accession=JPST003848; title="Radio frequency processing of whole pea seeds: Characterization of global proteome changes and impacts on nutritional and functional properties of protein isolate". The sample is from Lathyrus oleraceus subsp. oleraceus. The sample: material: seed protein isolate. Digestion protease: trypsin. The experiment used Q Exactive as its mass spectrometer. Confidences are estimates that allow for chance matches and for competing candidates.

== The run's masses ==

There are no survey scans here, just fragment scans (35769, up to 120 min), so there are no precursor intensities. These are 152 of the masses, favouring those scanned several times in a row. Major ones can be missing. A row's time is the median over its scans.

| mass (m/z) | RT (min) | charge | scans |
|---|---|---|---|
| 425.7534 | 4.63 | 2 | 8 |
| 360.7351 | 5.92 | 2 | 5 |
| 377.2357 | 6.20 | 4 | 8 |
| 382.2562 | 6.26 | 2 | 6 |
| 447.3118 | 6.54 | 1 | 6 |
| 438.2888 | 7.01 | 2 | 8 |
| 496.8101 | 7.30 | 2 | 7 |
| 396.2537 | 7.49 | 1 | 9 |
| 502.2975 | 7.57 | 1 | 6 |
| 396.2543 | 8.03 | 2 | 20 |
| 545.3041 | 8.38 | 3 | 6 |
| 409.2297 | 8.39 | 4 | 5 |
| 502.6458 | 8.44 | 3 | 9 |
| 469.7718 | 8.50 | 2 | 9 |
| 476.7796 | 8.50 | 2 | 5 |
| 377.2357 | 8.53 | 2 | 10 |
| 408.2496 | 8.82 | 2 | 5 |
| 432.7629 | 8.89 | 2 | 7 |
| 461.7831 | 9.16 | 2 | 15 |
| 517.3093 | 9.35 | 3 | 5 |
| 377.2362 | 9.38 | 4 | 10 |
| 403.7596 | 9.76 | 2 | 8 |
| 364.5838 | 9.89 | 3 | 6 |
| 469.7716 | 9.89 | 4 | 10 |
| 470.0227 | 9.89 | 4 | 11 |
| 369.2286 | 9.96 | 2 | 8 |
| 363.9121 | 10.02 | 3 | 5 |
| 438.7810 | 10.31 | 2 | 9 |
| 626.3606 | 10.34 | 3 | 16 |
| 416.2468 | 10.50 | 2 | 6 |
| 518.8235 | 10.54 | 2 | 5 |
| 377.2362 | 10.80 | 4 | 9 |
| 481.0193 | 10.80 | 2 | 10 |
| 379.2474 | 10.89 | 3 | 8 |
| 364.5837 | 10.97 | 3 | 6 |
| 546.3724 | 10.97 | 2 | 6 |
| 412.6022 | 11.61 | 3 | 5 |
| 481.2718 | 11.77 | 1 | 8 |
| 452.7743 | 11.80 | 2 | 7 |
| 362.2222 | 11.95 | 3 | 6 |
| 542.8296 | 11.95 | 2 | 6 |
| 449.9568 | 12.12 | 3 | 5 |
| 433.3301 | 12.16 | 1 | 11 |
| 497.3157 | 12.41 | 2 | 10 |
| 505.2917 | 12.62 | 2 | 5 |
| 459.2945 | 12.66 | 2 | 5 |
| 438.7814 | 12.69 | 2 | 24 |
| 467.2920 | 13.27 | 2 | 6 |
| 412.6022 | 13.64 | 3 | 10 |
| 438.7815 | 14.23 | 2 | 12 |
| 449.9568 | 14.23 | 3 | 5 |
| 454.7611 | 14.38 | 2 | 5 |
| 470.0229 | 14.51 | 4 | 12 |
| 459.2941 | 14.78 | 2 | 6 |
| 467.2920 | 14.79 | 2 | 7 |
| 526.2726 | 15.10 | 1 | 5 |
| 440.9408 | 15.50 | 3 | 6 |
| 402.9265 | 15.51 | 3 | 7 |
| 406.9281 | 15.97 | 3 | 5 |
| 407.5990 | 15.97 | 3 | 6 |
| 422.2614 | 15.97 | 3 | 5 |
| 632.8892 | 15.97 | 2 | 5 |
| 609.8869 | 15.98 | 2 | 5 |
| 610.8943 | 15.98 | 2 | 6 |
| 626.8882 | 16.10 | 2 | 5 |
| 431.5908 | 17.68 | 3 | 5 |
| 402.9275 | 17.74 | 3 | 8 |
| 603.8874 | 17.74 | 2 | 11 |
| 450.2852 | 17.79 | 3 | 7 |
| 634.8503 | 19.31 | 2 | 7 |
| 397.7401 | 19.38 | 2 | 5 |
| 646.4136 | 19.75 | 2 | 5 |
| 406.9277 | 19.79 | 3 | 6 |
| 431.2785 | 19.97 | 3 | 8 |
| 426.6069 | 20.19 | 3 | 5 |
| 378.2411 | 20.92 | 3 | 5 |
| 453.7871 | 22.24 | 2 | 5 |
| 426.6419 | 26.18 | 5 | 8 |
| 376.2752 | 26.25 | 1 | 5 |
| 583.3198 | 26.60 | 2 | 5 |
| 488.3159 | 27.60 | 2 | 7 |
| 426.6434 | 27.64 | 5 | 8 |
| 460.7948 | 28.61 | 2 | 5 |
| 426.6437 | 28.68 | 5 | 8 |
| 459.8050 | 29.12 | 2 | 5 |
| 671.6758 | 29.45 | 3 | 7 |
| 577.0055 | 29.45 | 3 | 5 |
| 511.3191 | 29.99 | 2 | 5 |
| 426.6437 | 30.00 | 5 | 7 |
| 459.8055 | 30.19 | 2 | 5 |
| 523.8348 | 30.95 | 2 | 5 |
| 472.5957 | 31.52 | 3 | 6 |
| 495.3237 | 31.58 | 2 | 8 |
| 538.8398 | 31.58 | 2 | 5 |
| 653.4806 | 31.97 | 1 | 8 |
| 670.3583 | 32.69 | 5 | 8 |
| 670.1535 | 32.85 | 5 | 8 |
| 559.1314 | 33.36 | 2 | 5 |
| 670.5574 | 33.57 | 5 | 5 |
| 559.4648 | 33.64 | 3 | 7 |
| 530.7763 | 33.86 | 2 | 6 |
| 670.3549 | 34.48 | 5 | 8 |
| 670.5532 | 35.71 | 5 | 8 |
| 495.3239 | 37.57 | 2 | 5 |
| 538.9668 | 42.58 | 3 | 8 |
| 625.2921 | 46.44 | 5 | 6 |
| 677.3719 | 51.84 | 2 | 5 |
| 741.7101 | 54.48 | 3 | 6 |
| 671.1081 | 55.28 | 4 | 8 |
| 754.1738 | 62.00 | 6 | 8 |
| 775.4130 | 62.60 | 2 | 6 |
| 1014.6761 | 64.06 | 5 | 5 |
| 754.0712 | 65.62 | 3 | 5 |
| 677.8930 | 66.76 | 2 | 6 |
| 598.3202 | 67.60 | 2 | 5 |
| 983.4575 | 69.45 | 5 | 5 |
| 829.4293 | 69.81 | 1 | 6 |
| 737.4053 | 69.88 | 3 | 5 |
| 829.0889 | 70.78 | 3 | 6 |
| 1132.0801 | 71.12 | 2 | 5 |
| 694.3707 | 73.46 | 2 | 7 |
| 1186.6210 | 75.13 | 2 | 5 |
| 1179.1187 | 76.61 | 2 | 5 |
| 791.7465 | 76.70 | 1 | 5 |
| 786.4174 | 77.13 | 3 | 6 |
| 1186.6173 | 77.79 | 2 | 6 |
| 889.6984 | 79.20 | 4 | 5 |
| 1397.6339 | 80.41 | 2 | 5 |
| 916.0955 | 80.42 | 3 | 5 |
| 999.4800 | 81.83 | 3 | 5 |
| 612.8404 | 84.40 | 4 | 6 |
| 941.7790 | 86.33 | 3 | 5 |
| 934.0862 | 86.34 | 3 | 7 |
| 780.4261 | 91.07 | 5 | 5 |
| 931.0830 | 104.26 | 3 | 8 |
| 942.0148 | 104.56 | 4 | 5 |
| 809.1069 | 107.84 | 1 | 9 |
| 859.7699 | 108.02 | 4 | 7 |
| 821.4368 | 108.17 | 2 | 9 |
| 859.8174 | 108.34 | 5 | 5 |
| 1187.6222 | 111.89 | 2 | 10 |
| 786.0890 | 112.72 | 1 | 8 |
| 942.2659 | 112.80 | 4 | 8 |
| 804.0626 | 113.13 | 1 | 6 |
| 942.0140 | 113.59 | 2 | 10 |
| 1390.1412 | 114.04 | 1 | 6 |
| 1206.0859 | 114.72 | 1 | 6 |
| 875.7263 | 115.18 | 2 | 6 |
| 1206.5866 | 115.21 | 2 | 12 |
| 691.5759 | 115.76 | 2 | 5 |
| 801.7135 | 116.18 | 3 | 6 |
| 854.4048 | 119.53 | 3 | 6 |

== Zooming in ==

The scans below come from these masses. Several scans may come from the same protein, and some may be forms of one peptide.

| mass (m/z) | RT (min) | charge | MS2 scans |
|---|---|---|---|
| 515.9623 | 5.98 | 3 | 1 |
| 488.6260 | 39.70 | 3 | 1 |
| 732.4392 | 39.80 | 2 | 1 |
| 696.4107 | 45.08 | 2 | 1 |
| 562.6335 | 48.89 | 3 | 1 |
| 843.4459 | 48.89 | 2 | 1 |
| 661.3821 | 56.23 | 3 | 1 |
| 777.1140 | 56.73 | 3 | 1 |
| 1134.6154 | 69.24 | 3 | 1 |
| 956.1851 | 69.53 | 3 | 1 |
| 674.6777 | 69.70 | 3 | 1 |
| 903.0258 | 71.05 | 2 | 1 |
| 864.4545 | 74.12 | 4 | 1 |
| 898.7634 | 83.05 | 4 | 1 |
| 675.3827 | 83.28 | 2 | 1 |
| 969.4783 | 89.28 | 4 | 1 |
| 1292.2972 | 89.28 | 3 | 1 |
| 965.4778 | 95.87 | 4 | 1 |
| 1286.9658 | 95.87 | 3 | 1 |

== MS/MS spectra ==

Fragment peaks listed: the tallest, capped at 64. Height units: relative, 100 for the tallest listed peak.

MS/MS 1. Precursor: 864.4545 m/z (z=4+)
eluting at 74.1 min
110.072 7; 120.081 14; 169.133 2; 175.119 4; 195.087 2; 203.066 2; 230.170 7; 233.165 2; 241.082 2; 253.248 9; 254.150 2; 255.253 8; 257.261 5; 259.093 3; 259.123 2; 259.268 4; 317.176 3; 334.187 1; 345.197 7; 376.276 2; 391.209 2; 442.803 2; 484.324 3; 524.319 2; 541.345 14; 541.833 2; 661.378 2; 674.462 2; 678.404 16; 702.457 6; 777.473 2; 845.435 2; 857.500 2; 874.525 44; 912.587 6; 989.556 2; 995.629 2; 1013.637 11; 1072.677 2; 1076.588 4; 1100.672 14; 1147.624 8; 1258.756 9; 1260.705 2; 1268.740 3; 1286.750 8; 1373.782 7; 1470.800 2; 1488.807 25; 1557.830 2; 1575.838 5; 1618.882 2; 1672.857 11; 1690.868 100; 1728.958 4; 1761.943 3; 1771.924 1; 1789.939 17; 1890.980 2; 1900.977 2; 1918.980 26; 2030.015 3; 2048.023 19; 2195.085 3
Shortlist:
- (tmt)-DK(tmt)PLTSWSDSDVEEFIASDPVHGPVLR, probability 99%
Identified fragments:
ion	m/z
b11	1690.868
y8	874.525
b13	1918.980
b9	1488.807
b14	2048.023
b12	1789.939
y6	678.404
immonium F	120.081
b6	1100.672
y5	541.345
b5	1013.637
b11-H2O	1672.857
a7	1258.756
b7	1286.750
y11	1147.624
b8	1373.782
b1	345.197
immonium H	110.072
intact tag	230.170
b4	912.587
b2	702.457
b10	1575.838
y10	1076.588
y1	175.119
b15	2195.085
a12	1761.943
y4	484.324
b7-H2O	1268.740
int EE	259.093
b14-H2O	2030.015
b10-H2O	1557.830
y7	777.473
y8-NH3	857.500
b9-H2O	1470.800
a6	1072.677
y12	1260.705
b13-H2O	1900.977
y9	989.556
a13	1890.980
y5-NH3	524.319
int PVHG	391.209
b6-H2O 2+	541.833
int GPV	254.150
int SD	203.066
y6-NH3	661.378
a2	674.462
b5-H2O	995.629
int EE-H2O	241.082
int HG	195.087
int PVH	334.187
b12-H2O	1771.924

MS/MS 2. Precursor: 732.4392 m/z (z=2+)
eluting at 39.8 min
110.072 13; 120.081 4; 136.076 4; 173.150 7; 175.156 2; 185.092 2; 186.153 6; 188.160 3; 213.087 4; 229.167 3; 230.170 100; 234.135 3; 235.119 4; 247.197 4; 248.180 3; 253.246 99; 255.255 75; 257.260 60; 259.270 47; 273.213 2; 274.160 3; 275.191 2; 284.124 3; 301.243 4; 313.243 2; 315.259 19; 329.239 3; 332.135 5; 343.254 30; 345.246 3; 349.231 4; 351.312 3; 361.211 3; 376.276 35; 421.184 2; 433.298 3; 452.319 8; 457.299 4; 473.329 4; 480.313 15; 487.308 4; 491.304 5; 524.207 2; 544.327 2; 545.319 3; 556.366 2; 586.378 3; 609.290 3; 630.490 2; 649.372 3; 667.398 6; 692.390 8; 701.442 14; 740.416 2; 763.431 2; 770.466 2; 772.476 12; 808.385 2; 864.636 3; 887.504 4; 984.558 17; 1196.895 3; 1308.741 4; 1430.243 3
Shortlist:
- (tmt)-IHPDAPLDK(tmt), probability 99%
Identified fragments:
ion	m/z
intact tag	230.170
y1	376.276
b1	343.254
a1	315.259
y7	984.558
b2	480.313
y4	701.442
immonium H	110.072
y5	772.476
b4	692.390
a2	452.319
y2	491.304
y6	887.504
int PDAPLD	609.290
int PDA	284.124
y3-H2O	586.378
b5	763.431
int HPDA	421.184

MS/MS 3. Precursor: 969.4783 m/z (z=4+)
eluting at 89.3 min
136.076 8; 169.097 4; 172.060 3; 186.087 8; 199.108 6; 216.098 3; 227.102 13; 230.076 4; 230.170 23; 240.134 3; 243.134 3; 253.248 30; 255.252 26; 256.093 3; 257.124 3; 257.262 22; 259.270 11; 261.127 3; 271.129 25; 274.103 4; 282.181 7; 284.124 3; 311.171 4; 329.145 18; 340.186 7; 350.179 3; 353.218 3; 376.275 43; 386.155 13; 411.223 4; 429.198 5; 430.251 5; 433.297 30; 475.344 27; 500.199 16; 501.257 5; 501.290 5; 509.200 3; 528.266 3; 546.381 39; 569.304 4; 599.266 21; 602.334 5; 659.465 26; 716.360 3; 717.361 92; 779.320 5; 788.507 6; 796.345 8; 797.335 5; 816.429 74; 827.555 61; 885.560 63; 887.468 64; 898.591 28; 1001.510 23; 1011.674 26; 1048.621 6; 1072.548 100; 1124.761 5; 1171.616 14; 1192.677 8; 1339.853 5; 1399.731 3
Shortlist:
- [+229.1629]-AEATDVANAVLDGTDC[+45.9877]VM[+15.9949]LSGESAAGSYPELAVK[+229.1629], probability 90%
Identified fragments:
ion	m/z
b9	1072.548
b5	717.361
b6	816.429
b7	887.468
y6	885.560
y1	376.275
y3	546.381
y2	475.344
y4	659.465
intact tag	230.170
b8	1001.510
b10	1171.616
int PE	227.102
y9	1192.677
immonium Y	136.076
int AN	186.087
int PEL	340.186
y7	1048.621
y5	788.507
int PE-CO	199.108
b4	602.334
b3	501.290
b2	430.251
int PELA	411.223
int DGT	274.103
int DGT-H2O	256.093
int AGS	216.098
b12	1399.731
int M[+15.9949]L	261.127
int ANA	257.124
int EL	243.134

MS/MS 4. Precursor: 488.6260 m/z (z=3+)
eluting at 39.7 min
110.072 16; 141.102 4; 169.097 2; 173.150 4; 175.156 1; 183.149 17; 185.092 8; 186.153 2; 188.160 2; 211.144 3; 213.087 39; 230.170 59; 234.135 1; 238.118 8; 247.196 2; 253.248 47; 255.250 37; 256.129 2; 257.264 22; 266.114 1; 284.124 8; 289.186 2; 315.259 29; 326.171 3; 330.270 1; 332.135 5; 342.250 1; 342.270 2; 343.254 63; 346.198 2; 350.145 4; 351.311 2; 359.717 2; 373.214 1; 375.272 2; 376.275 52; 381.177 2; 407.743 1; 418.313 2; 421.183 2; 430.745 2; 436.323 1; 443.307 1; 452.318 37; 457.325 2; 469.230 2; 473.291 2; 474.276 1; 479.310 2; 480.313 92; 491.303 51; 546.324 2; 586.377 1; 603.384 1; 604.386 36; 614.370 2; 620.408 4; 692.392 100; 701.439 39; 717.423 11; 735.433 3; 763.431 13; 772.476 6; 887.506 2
The same neutral mass as scan 2, in a different charge state and at about the same time. The peaks in common include that scan's b2, b4, b5, y1, y2, y4, y5 and y6.
Shortlist:
- (tmt)-IHPDAPLDK(tmt), probability 99%
Identified fragments:
ion	m/z
b4	692.392
b2	480.313
b1	343.254
intact tag	230.170
y1	376.275
y2	491.303
int PD	213.087
y4	701.439
a2	452.318
y3	604.386
a1	315.259
int PL-CO	183.149
immonium H	110.072
b5	763.431
int PDA	284.124
int PD-CO	185.092
y5	772.476
int AP-CO	141.102
int HPD	350.145
int PLD	326.171
int PL	211.144
a5	735.433
b6 2+	430.745
int PDAP	381.177
int AP	169.097
int HPDA	421.183
b3 2+	289.186
y2-H2O	473.291
y6	887.506
y3-H2O	586.377
y2-NH3	474.276
b5-H2O 2+	373.214

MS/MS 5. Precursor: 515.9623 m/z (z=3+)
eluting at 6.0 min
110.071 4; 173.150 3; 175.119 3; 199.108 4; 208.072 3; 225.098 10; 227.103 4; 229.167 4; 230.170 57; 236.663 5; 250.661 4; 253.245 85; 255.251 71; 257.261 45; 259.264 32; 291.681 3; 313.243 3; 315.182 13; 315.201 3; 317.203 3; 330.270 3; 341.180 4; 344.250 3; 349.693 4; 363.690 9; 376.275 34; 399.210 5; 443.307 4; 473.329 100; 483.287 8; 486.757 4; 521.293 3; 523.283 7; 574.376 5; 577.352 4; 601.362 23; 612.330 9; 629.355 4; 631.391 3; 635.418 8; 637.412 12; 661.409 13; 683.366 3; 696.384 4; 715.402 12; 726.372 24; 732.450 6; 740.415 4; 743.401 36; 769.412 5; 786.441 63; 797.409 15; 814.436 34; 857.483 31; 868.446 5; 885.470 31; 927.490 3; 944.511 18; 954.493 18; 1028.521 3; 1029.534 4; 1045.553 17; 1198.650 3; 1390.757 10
Shortlist:
- (tmt)-RNENAASTPK(tmt), probability 99%
Identified fragments:
ion	m/z
y2	473.329
a5	786.441
intact tag	230.170
b4	743.401
b5	814.436
y1	376.275
a6	857.483
b6	885.470
b4-NH3	726.372
a3	601.362
b7-H2O	954.493
b5-NH3	797.409
b3 2+	315.182
y4	661.409
a4	715.402
b4-NH3 2+	363.690
b3-NH3	612.330
b2-NH3	483.287
y5	732.450
b5-NH3 2+	399.210
y3	574.376
b6-NH3	868.446
int TP	199.108
b7 2+	486.757
y8-NH3	1029.534
b2 2+	250.661
b3	629.355

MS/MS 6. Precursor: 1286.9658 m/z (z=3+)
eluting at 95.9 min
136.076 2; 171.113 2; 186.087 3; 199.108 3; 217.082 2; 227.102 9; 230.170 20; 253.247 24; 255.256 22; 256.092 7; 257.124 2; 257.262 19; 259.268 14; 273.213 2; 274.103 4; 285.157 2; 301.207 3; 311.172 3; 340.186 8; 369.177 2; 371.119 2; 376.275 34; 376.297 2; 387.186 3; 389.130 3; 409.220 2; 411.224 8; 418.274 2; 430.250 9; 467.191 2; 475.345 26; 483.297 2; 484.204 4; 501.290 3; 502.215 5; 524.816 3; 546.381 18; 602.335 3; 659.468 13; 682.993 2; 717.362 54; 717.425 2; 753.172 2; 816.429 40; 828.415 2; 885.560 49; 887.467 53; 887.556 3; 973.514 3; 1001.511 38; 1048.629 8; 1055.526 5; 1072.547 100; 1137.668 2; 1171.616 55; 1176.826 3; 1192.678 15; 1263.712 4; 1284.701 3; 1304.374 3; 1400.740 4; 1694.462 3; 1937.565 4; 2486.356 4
Against scan 3, this peptide measures about 16.01 Da lighter. The peaks in common include scan 3's b10, y1, y2, y3, y4, y6, y7 and y9.
Shortlist:
- [+229.1629]-AEATDVANAVLDGTDC[+45.9877]VMLSGESAAGSYPELAVK[+229.1629], probability 90%
Identified fragments:
ion	m/z
b9	1072.547
b10	1171.616
b5	717.362
b7	887.467
y6	885.560
b6	816.429
b8	1001.511
y1	376.275
y2	475.345
intact tag	230.170
y3	546.381
y9	1192.678
y4	659.468
int PE	227.102
b2	430.250
int PELA	411.224
int PEL	340.186
y7	1048.629
int DGT-H2O	256.092
b9-NH3	1055.526
int DGT	274.103
y10	1263.712
b3	501.290
b4	602.335
b1	301.207
b11	1284.701
int DGTD	389.130
int PE-CO	199.108
y7 2+	524.816
int AN	186.087
a8	973.514
int ATDV	387.186
int VAN	285.157
a1	273.213
immonium Y	136.076
int ANA	257.124
int TD	217.082
int VA	171.113

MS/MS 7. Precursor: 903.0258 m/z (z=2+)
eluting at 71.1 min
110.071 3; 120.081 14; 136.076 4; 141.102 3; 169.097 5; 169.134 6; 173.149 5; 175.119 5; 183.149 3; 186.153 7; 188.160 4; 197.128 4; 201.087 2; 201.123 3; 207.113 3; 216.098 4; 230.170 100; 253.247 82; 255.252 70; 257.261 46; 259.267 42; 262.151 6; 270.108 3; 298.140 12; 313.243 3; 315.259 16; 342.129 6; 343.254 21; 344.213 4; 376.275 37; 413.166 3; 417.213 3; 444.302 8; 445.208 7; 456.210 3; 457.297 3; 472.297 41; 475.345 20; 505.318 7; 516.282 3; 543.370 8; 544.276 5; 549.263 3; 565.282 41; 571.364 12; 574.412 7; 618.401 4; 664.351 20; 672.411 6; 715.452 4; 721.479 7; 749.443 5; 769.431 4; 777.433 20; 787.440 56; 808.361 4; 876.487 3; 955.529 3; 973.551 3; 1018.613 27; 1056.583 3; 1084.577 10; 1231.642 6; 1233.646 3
Shortlist:
- (tmt)-IEVTDPAEFVVK(tmt), probability 99%
Identified fragments:
ion	m/z
intact tag	230.170
b5	787.440
b2	472.297
y1	376.275
y7	1018.613
b1	343.254
y2	475.345
a1	315.259
immonium F	120.081
b3	571.364
int PAE	298.140
b8	1084.577
a3	543.370
a2	444.302
int PAEF	445.208
y3	574.412
y4	721.479
b9	1231.642
b4	672.411
int PAEFV	544.276
b5-H2O	769.431
int DPAE	413.166
b7	955.529
a8	1056.583
Another precursor seems to contribute: (tmt)-YGDVLPVSGDLAQK(tmt)PIAPEDAAMMQSAESR (4+, m/z 901.97): y1 175.119, y2 262.151, y5 549.263, b3 565.282, b4 664.351, b5 777.433, y7 808.361, b7 973.551

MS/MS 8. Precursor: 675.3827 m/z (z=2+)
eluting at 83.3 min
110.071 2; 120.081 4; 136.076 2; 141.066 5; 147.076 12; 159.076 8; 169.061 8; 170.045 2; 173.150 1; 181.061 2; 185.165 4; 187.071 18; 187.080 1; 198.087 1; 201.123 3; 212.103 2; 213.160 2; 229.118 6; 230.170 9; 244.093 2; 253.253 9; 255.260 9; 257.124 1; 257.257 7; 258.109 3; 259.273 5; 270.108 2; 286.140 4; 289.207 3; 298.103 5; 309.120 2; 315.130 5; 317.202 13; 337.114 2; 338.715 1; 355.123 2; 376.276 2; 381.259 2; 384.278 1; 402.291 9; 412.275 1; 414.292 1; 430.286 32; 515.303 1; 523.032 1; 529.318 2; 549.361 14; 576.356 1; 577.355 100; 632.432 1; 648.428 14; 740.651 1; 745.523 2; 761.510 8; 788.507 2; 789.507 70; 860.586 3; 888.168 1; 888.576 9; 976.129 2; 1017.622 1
Shortlist:
- (tmt)-SLFVLVEGEGA, probability 99%
Identified fragments:
ion	m/z
b3	577.355
b5	789.507
b2	430.286
int EG	187.071
a3	549.361
b1	317.202
y2	147.076
b6	888.576
intact tag	230.170
a2	402.291
int EG-H2O	169.061
a5	761.510
int EG-CO	159.076
int VE	229.118
y4-H2O	315.130
immonium F	120.081
int VEG	286.140
int VL-CO	185.165
int VE-CO	201.123
a1	289.207
y3-H2O	258.109
a6	860.586
int GEG	244.093
int VL	213.160
b7	1017.622
b2-H2O	412.275

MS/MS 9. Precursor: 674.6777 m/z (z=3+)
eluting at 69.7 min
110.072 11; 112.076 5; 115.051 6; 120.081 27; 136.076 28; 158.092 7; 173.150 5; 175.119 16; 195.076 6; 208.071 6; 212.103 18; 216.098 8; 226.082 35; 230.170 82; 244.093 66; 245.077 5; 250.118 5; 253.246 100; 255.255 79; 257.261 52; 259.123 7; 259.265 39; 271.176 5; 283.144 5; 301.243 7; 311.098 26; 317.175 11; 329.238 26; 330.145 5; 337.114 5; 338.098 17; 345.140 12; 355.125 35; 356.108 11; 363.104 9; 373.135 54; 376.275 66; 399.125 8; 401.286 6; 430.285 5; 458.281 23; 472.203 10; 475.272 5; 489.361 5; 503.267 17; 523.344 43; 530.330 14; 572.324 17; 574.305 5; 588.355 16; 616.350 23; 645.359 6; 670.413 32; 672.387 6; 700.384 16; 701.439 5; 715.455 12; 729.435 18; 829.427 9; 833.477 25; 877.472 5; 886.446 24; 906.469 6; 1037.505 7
Shortlist:
- (tmt)-VENQEGVMNFDEILR, probability 99%
Identified fragments:
ion	m/z
intact tag	230.170
immonium F	120.081
b1	329.238
b6	886.446
b2	458.281
b3	572.324
b4	700.384
y1	175.119
y4	530.330
b5	829.427
a1	301.243
y8	1037.505
y1-NH3	158.092
a4	672.387
y3	401.286
y7	906.469
y5	645.359
a2	430.285
y2-NH3	271.176

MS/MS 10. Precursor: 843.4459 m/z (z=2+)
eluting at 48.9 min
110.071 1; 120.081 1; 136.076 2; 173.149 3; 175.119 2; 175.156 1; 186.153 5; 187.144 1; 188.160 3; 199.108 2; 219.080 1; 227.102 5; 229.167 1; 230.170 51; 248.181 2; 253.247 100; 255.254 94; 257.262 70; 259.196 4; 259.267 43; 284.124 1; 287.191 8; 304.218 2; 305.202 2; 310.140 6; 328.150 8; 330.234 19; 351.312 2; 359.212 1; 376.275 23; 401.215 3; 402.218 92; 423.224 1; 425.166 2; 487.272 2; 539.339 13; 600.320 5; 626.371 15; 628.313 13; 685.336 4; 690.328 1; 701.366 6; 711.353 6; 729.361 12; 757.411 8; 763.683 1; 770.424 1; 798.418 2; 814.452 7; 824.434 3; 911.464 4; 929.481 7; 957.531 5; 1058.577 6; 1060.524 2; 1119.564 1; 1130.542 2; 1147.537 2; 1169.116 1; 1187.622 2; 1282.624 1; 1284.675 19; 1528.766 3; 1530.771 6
Shortlist:
- (tmt)-GDPETISMSYK(tmt), probability 99%
Identified fragments:
ion	m/z
b2	402.218
intact tag	230.170
y1	376.275
y9	1284.675
y3	626.371
y2	539.339
b4	628.313
b5	729.361
b1	287.191
y4	757.411
int PET	328.150
b7	929.481
y7	1058.577
a5	701.366
int PET-H2O	310.140
b5-H2O	711.353
a4	600.320
y6	957.531
b7-H2O	911.464
a1	259.196
b6-H2O	824.434
immonium Y	136.076
b8	1060.524
y8	1187.622

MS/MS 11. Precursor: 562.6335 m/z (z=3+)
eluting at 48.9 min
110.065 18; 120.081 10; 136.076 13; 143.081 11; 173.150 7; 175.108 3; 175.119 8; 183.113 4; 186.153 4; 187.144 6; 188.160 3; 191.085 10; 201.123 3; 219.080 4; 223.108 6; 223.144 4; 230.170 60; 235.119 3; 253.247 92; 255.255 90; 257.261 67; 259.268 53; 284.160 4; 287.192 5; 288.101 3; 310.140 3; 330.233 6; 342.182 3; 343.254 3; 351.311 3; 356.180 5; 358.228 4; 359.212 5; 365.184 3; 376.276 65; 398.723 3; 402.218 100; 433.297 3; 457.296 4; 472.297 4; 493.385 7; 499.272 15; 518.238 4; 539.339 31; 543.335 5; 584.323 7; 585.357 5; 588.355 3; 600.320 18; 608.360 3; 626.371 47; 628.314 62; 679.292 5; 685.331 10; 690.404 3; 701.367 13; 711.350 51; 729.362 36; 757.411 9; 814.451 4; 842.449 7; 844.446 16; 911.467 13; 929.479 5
Same neutral mass as scan 10, in a different charge state and at about the same time. Shared peaks include that scan's b2, b4, b5, b7, y1, y2, y3 and y4.
Shortlist:
- (tmt)-GDPETISMSYK(tmt), probability 99%
Identified fragments:
ion	m/z
b2	402.218
y1	376.276
b4	628.314
intact tag	230.170
b5-H2O	711.350
y3	626.371
b5	729.362
y2	539.339
a4	600.320
y5	844.446
b3	499.272
b7-H2O	911.467
a5	701.367
immonium Y	136.076
int SM-CO	191.085
y4	757.411
b6	842.449
b1	287.192
b7	929.479
a6	814.451
int IS-H2O	183.113
int SM	219.080
y3-H2O	608.360
int IS	201.123

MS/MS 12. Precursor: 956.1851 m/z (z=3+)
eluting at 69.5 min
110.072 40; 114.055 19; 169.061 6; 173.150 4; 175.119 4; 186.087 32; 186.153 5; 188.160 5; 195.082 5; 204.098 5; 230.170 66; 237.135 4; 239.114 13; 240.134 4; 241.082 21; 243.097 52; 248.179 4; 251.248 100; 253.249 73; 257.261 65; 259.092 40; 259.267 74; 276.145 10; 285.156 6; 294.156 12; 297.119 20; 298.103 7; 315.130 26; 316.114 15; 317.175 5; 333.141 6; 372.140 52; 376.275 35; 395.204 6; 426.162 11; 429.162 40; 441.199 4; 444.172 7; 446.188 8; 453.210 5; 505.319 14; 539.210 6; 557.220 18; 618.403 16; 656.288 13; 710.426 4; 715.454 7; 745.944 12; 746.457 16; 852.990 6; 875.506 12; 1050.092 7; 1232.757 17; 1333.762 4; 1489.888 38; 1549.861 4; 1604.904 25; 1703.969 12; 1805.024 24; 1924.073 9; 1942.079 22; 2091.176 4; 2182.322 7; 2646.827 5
Shortlist:
- (ac)-AEEGQVIGVHTVDAWK(tmt)EQLEK(tmt), probability 99%
Identified fragments:
ion	m/z
intact tag	230.170
b2	243.097
b3	372.140
immonium H	110.072
b4	429.162
y8	1489.888
y1	376.275
int EGQ	315.130
y9	1604.904
y11	1805.024
y12	1942.079
int EGQ-H2O	297.119
b1	114.055
b5	557.220
y6	1232.757
y4	746.457
y3	618.403
int EEG	316.114
y2	505.319
b6	656.288
y5	875.506
y10	1703.969
int GVH	294.156
y12-H2O	1924.073
int EEG-H2O	298.103
int EEGQ	444.172
b5-H2O	539.210
int GVHT	395.204
int GQV	285.156
int HTVD	453.210

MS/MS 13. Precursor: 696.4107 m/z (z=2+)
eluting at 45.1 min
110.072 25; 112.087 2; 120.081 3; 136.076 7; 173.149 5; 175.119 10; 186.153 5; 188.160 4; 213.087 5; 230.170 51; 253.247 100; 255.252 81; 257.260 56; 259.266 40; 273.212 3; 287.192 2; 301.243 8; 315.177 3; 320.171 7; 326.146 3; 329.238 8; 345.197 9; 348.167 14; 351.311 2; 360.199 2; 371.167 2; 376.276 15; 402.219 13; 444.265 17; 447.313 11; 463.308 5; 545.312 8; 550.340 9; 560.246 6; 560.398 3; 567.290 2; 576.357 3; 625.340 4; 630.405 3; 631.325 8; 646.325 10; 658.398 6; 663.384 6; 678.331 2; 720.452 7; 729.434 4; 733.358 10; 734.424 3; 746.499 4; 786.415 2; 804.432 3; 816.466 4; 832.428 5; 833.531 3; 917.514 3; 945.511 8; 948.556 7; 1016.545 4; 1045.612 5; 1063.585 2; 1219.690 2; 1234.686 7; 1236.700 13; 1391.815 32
Shortlist:
- (tmt)-VDTLASEAK(tmt), probability 99%
Identified fragments:
ion	m/z
intact tag	230.170
prec	1391.815
b2	444.265
y1	376.276
y2	447.313
b3	545.312
b1	329.238
b7	945.511
a1	301.243
y7	948.556
b4	658.398
y4	663.384
b8	1016.545
b6	816.466
b5	729.434
y5	734.424
a4	630.405
y3	576.357
a7	917.514
y8	1063.585

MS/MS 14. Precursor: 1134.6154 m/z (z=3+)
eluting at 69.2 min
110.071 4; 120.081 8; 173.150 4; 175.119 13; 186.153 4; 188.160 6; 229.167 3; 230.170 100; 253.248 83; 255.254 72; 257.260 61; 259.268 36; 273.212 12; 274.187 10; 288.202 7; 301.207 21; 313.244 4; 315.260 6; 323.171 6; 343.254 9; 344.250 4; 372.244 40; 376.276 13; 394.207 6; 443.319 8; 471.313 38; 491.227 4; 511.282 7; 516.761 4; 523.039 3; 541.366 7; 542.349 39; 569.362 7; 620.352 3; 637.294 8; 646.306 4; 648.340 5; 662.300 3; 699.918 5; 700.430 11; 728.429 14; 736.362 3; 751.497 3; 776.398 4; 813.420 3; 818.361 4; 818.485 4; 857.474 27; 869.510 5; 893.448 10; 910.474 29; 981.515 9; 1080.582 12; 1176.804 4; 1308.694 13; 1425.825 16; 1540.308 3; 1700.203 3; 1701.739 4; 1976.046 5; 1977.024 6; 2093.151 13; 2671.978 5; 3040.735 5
Shortlist:
- (tmt)-AAVAWEPNK(tmt)PLTIEDVEVAPPQANEVR, probability 90%
Identified fragments:
ion	m/z
intact tag	230.170
b2	372.244
b4	542.349
b3	471.313
y8	910.474
b6	857.474
b1	301.207
b9	1425.825
b5	728.429
y1	175.119
y12	1308.694
y10	1080.582
a1	273.212
a5	700.430
y8-NH3	893.448
y2	274.187
y9	981.515
int PPQANE	637.294
a3	443.319
int PNK(tmt)	569.362
int PPQ	323.171
y18	1977.024
int APPQ	394.207
a2	344.250
b11 2+	818.485
y7	813.420

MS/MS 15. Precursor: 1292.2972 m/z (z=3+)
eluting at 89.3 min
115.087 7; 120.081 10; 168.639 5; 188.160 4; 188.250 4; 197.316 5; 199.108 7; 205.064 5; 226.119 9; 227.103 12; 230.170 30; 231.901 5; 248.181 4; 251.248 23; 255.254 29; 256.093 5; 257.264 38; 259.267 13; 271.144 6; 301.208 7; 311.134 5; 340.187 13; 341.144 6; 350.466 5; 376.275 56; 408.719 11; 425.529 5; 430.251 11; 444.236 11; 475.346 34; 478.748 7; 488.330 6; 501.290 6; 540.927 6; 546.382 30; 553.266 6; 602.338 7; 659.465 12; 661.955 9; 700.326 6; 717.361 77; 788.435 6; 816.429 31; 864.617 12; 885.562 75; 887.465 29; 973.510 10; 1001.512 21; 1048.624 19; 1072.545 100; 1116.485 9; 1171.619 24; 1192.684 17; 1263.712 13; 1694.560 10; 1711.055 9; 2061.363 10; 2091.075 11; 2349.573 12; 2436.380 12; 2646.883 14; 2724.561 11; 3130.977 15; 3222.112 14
Same neutral mass as scan 3, at another charge and at about the same time. Shared peaks include scan 3's b10, y1, y2, y3, y4, y6, y7 and y9.
Shortlist:
- [+229.1629]-AEATDVANAVLDGTDC[+45.9877]VM[+15.9949]LSGESAAGSYPELAVK[+229.1629], probability 90%
Identified fragments:
ion	m/z
b9	1072.545
b5	717.361
y6	885.562
y1	376.275
y2	475.346
b6	816.429
intact tag	230.170
y3	546.382
b7	887.465
b10	1171.619
b8	1001.512
y7	1048.624
y9	1192.684
y10	1263.712
int PEL	340.187
y4	659.465
int PE	227.103
b2	430.251
a8	973.510
b1	301.208
b4	602.338
int PE-CO	199.108
a6	788.435
b3	501.290

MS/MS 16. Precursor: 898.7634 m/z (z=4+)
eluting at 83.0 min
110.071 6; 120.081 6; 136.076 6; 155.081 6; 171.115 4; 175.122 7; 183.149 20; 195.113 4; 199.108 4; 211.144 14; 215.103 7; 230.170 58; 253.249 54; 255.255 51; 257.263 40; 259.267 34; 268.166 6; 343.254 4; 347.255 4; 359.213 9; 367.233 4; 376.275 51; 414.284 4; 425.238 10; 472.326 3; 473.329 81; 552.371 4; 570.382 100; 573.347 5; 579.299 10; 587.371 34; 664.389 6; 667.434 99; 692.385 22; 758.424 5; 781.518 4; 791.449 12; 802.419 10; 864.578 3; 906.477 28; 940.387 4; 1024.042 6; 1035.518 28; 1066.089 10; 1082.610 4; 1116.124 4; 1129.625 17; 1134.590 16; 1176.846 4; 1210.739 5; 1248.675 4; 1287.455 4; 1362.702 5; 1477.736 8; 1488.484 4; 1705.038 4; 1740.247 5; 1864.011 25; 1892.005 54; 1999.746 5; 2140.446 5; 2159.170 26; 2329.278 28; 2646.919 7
Shortlist:
- (tmt)-EYGLVDEVIDDGK(tmt)PGLVAPIVDATPPPK(tmt), probability 99%
Identified fragments:
ion	m/z
y3	570.382
y4	667.434
y2	473.329
intact tag	230.170
b13	1892.005
y1	376.275
b6	906.477
b7	1035.518
b18	2329.278
b16	2159.170
a13	1864.011
b4	692.385
int PI-CO	183.149
b17 2+	1129.625
b8	1134.590
int PI	211.144
b5	791.449
int PIVD	425.238
b3	579.299
b1	359.213
b11	1477.736
int VD	215.103
int PG	155.081
int PGL	268.166
a4	664.389
immonium Y	136.076
b10	1362.702
int TP	199.108
y3-H2O	552.371
int PGLV	367.233
int PP	195.113

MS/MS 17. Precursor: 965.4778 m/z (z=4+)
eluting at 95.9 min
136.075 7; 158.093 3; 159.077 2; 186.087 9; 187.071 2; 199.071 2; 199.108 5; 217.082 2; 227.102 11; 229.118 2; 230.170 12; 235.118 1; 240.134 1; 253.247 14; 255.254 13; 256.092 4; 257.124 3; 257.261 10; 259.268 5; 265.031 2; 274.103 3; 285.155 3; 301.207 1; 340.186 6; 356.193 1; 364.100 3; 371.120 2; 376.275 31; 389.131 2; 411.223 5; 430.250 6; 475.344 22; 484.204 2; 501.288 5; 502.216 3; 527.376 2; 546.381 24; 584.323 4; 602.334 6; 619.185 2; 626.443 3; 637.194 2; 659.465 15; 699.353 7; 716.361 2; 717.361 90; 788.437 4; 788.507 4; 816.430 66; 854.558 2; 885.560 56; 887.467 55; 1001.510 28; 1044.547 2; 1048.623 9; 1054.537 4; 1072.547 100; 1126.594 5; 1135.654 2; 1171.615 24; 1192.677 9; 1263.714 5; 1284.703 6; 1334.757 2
Same neutral mass as scan 6, in a different charge state and at about the same time. The peaks in common include that scan's y1, y2, y3, y4, y6, y7, y9 and y10.
Shortlist:
- [+229.1629]-AEATDVANAVLDGTDC[+45.9877]VMLSGESAAGSYPELAVK[+229.1629], probability 90%
Identified fragments:
ion	m/z
b9	1072.547
b5	717.361
b6	816.430
y6	885.560
b7	887.467
y1	376.275
b8	1001.510
b10	1171.615
y3	546.381
y2	475.344
y4	659.465
intact tag	230.170
int PE	227.102
y7	1048.623
y9	1192.677
int AN	186.087
immonium Y	136.075
b5-H2O	699.353
b4	602.334
b2	430.250
int PEL	340.186
b11	1284.703
b3	501.288
y10	1263.714
int PELA	411.223
int PE-CO	199.108
b9-H2O	1054.537
a6	788.437
int DGT-H2O	256.092
b4-H2O	584.323
y5	788.507
int VAN	285.155
int DGT	274.103
int DC[+45.9877]V	364.100
int AN-CO	158.093
int ANA	257.124
int LD	229.118
int GE	187.071
int DGTD	389.131
y8	1135.654
int DC[+45.9877]	265.031
int GT	159.077
y11	1334.757
int TD-H2O	199.071
a9	1044.547
int TD	217.082
b1	301.207
int VANA	356.193

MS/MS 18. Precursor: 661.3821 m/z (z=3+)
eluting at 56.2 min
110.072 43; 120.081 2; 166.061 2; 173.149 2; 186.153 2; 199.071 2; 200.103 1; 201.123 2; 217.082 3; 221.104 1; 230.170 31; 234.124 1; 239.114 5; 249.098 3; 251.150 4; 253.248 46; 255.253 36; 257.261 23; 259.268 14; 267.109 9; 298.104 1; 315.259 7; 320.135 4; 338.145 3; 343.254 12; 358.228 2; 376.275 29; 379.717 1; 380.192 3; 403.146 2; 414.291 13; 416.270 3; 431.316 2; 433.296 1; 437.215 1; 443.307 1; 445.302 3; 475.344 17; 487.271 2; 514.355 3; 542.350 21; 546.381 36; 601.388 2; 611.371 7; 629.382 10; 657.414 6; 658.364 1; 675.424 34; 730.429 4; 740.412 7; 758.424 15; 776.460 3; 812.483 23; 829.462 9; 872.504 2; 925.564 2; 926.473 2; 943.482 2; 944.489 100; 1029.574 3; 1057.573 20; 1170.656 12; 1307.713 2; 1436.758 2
Shortlist:
- (tmt)-LAQSEADILHEAVK(tmt), probability 99%
Identified fragments:
ion	m/z
b7	944.489
immonium H	110.072
y3	546.381
y4	675.424
intact tag	230.170
y1	376.275
y5	812.483
b3	542.350
b8	1057.573
y2	475.344
b5	758.424
b2	414.291
b1	343.254
b9	1170.656
b4	629.382
b6	829.462
int HE	267.109
b4-H2O	611.371
b5-H2O	740.412
a1	315.259
y4-H2O	657.414
int HE-CO	239.114
int LH	251.150
int HEA-H2O	320.135
a5	730.429
a8	1029.574
int HE-H2O	249.098
int HEA	338.145
int SE	217.082
int LHE	380.192
a3	514.355
b7-H2O	926.473
int SEAD	403.146
int SE-H2O	199.071
y6	925.564
b11	1436.758
b10	1307.713
a4	601.388
int HEAV	437.215
int AQ	200.103

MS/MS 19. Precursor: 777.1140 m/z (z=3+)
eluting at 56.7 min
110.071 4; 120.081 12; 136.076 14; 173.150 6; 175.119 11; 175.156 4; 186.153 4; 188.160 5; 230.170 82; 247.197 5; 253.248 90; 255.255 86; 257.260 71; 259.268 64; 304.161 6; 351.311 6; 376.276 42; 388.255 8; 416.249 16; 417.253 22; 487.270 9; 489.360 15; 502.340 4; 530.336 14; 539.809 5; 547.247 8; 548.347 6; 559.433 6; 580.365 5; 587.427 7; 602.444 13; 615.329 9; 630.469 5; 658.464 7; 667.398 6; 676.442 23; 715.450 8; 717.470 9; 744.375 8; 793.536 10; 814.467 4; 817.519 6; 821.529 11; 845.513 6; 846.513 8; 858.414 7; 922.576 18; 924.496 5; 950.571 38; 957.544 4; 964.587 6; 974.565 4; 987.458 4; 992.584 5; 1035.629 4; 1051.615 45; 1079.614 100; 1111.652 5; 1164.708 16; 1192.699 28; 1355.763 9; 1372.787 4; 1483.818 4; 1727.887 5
Shortlist:
- (tmt)-K(tmt)AYEEIYQEDLIK(tmt), probability 99%
Identified fragments:
ion	m/z
b5	1079.614
intact tag	230.170
a5	1051.615
y1	376.276
b4	950.571
b6	1192.699
a4	922.576
a6	1164.708
y2	489.360
immonium Y	136.076
y3	602.444
b3	821.529
a3	793.536
b7	1355.763
y4	717.470
y5	846.513
b2	658.464
b1	587.427
a1	559.433
b10	1727.887
a2	630.469
y6-NH3	957.544
b8	1483.818
y6	974.565

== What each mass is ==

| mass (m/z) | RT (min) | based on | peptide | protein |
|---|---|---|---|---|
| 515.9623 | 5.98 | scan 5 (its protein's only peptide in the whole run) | (tmt)-RNENAASTPK(tmt) | Histone H2A (A0A9D5B1D0) (rests on one peptide) |
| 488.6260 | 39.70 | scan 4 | (tmt)-IHPDAPLDK(tmt) | Alcohol dehydrogenase class-3 (P80572) |
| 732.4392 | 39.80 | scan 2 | (tmt)-IHPDAPLDK(tmt) | Alcohol dehydrogenase class-3 (P80572) |
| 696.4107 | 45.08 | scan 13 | (tmt)-VDTLASEAK(tmt) | Variant 2, succinate dehydrogenase (A0A9D4VQX5) |
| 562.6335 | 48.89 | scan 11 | (tmt)-GDPETISMSYK(tmt) | Pyruvate kinase (A0A9D4YNY4) |
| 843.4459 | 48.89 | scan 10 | (tmt)-GDPETISMSYK(tmt) | Pyruvate kinase (A0A9D4YNY4) |
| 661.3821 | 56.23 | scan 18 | (tmt)-LAQSEADILHEAVK(tmt) | Annexin (A0A9D4XMD3) |
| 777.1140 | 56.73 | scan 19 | (tmt)-K(tmt)AYEEIYQEDLIK(tmt) | Annexin (A0A9D4XMD3) |
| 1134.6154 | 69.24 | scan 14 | (tmt)-AAVAWEPNK(tmt)PLTIEDVEVAPPQANEVR | Alcohol dehydrogenase class-3 (P80572) |
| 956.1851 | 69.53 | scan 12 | (ac)-AEEGQVIGVHTVDAWK(tmt)EQLEK(tmt) | Thioredoxin h (Q8GUR9) |
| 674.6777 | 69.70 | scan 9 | (tmt)-VENQEGVMNFDEILR | Pyruvate kinase (A0A9D4YNY4) |
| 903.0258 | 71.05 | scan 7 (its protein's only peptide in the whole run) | (tmt)-IEVTDPAEFVVK(tmt) | Single-stranded DNA binding protein Ssb-like OB fold domain-containing protein (A0A9D5H0C7) (rests on one peptide) |
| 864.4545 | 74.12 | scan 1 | (tmt)-DK(tmt)PLTSWSDSDVEEFIASDPVHGPVLR | Variant 2, succinate dehydrogenase (A0A9D4VQX5) |
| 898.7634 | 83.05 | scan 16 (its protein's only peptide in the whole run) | (tmt)-EYGLVDEVIDDGK(tmt)PGLVAPIVDATPPPK(tmt) | ATP-dependent Clp protease proteolytic subunit (A0A9D5AZM9) (rests on one peptide) |
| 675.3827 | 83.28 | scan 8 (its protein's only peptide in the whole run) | (tmt)-SLFVLVEGEGA | adenine phosphoribosyltransferase (A0A9D5ADT9) (rests on one peptide) |
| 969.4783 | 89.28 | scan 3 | [+229.1629]-AEATDVANAVLDGTDC[+45.9877]VM[+15.9949]LSGESAAGSYPELAVK[+229.1629] | Pyruvate kinase (A0A9D4YNY4) |
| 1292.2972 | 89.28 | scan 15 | [+229.1629]-AEATDVANAVLDGTDC[+45.9877]VM[+15.9949]LSGESAAGSYPELAVK[+229.1629] | Pyruvate kinase (A0A9D4YNY4) |
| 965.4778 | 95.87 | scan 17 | [+229.1629]-AEATDVANAVLDGTDC[+45.9877]VMLSGESAAGSYPELAVK[+229.1629] | Pyruvate kinase (A0A9D4YNY4) |
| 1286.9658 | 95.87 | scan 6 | [+229.1629]-AEATDVANAVLDGTDC[+45.9877]VMLSGESAAGSYPELAVK[+229.1629] | Pyruvate kinase (A0A9D4YNY4) |

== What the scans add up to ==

- Scans 1 and 13: 2 peptides of Variant 2, succinate dehydrogenase (KIW84_073334, A0A9D4VQX5). These scans cover residues 38-64 and 126-134 of its 146 residues.
- Scans 2, 4 and 14: 2 peptides of Alcohol dehydrogenase class-3 (P80572). These scans cover residues 11-37 and 162-170 of its 378 residues.
- Scans 3, 6, 9, 10, 11, 15 and 17: 3 peptides of Pyruvate kinase (KIW84_011328, A0A9D4YNY4). These scans cover residues 119-129, 241-255 and 313-346 of its 510 residues.
- Scans 18 and 19: 2 peptides of Annexin (KIW84_044884, A0A9D4XMD3). These scans cover residues 50-62 and 165-178 of its 313 residues.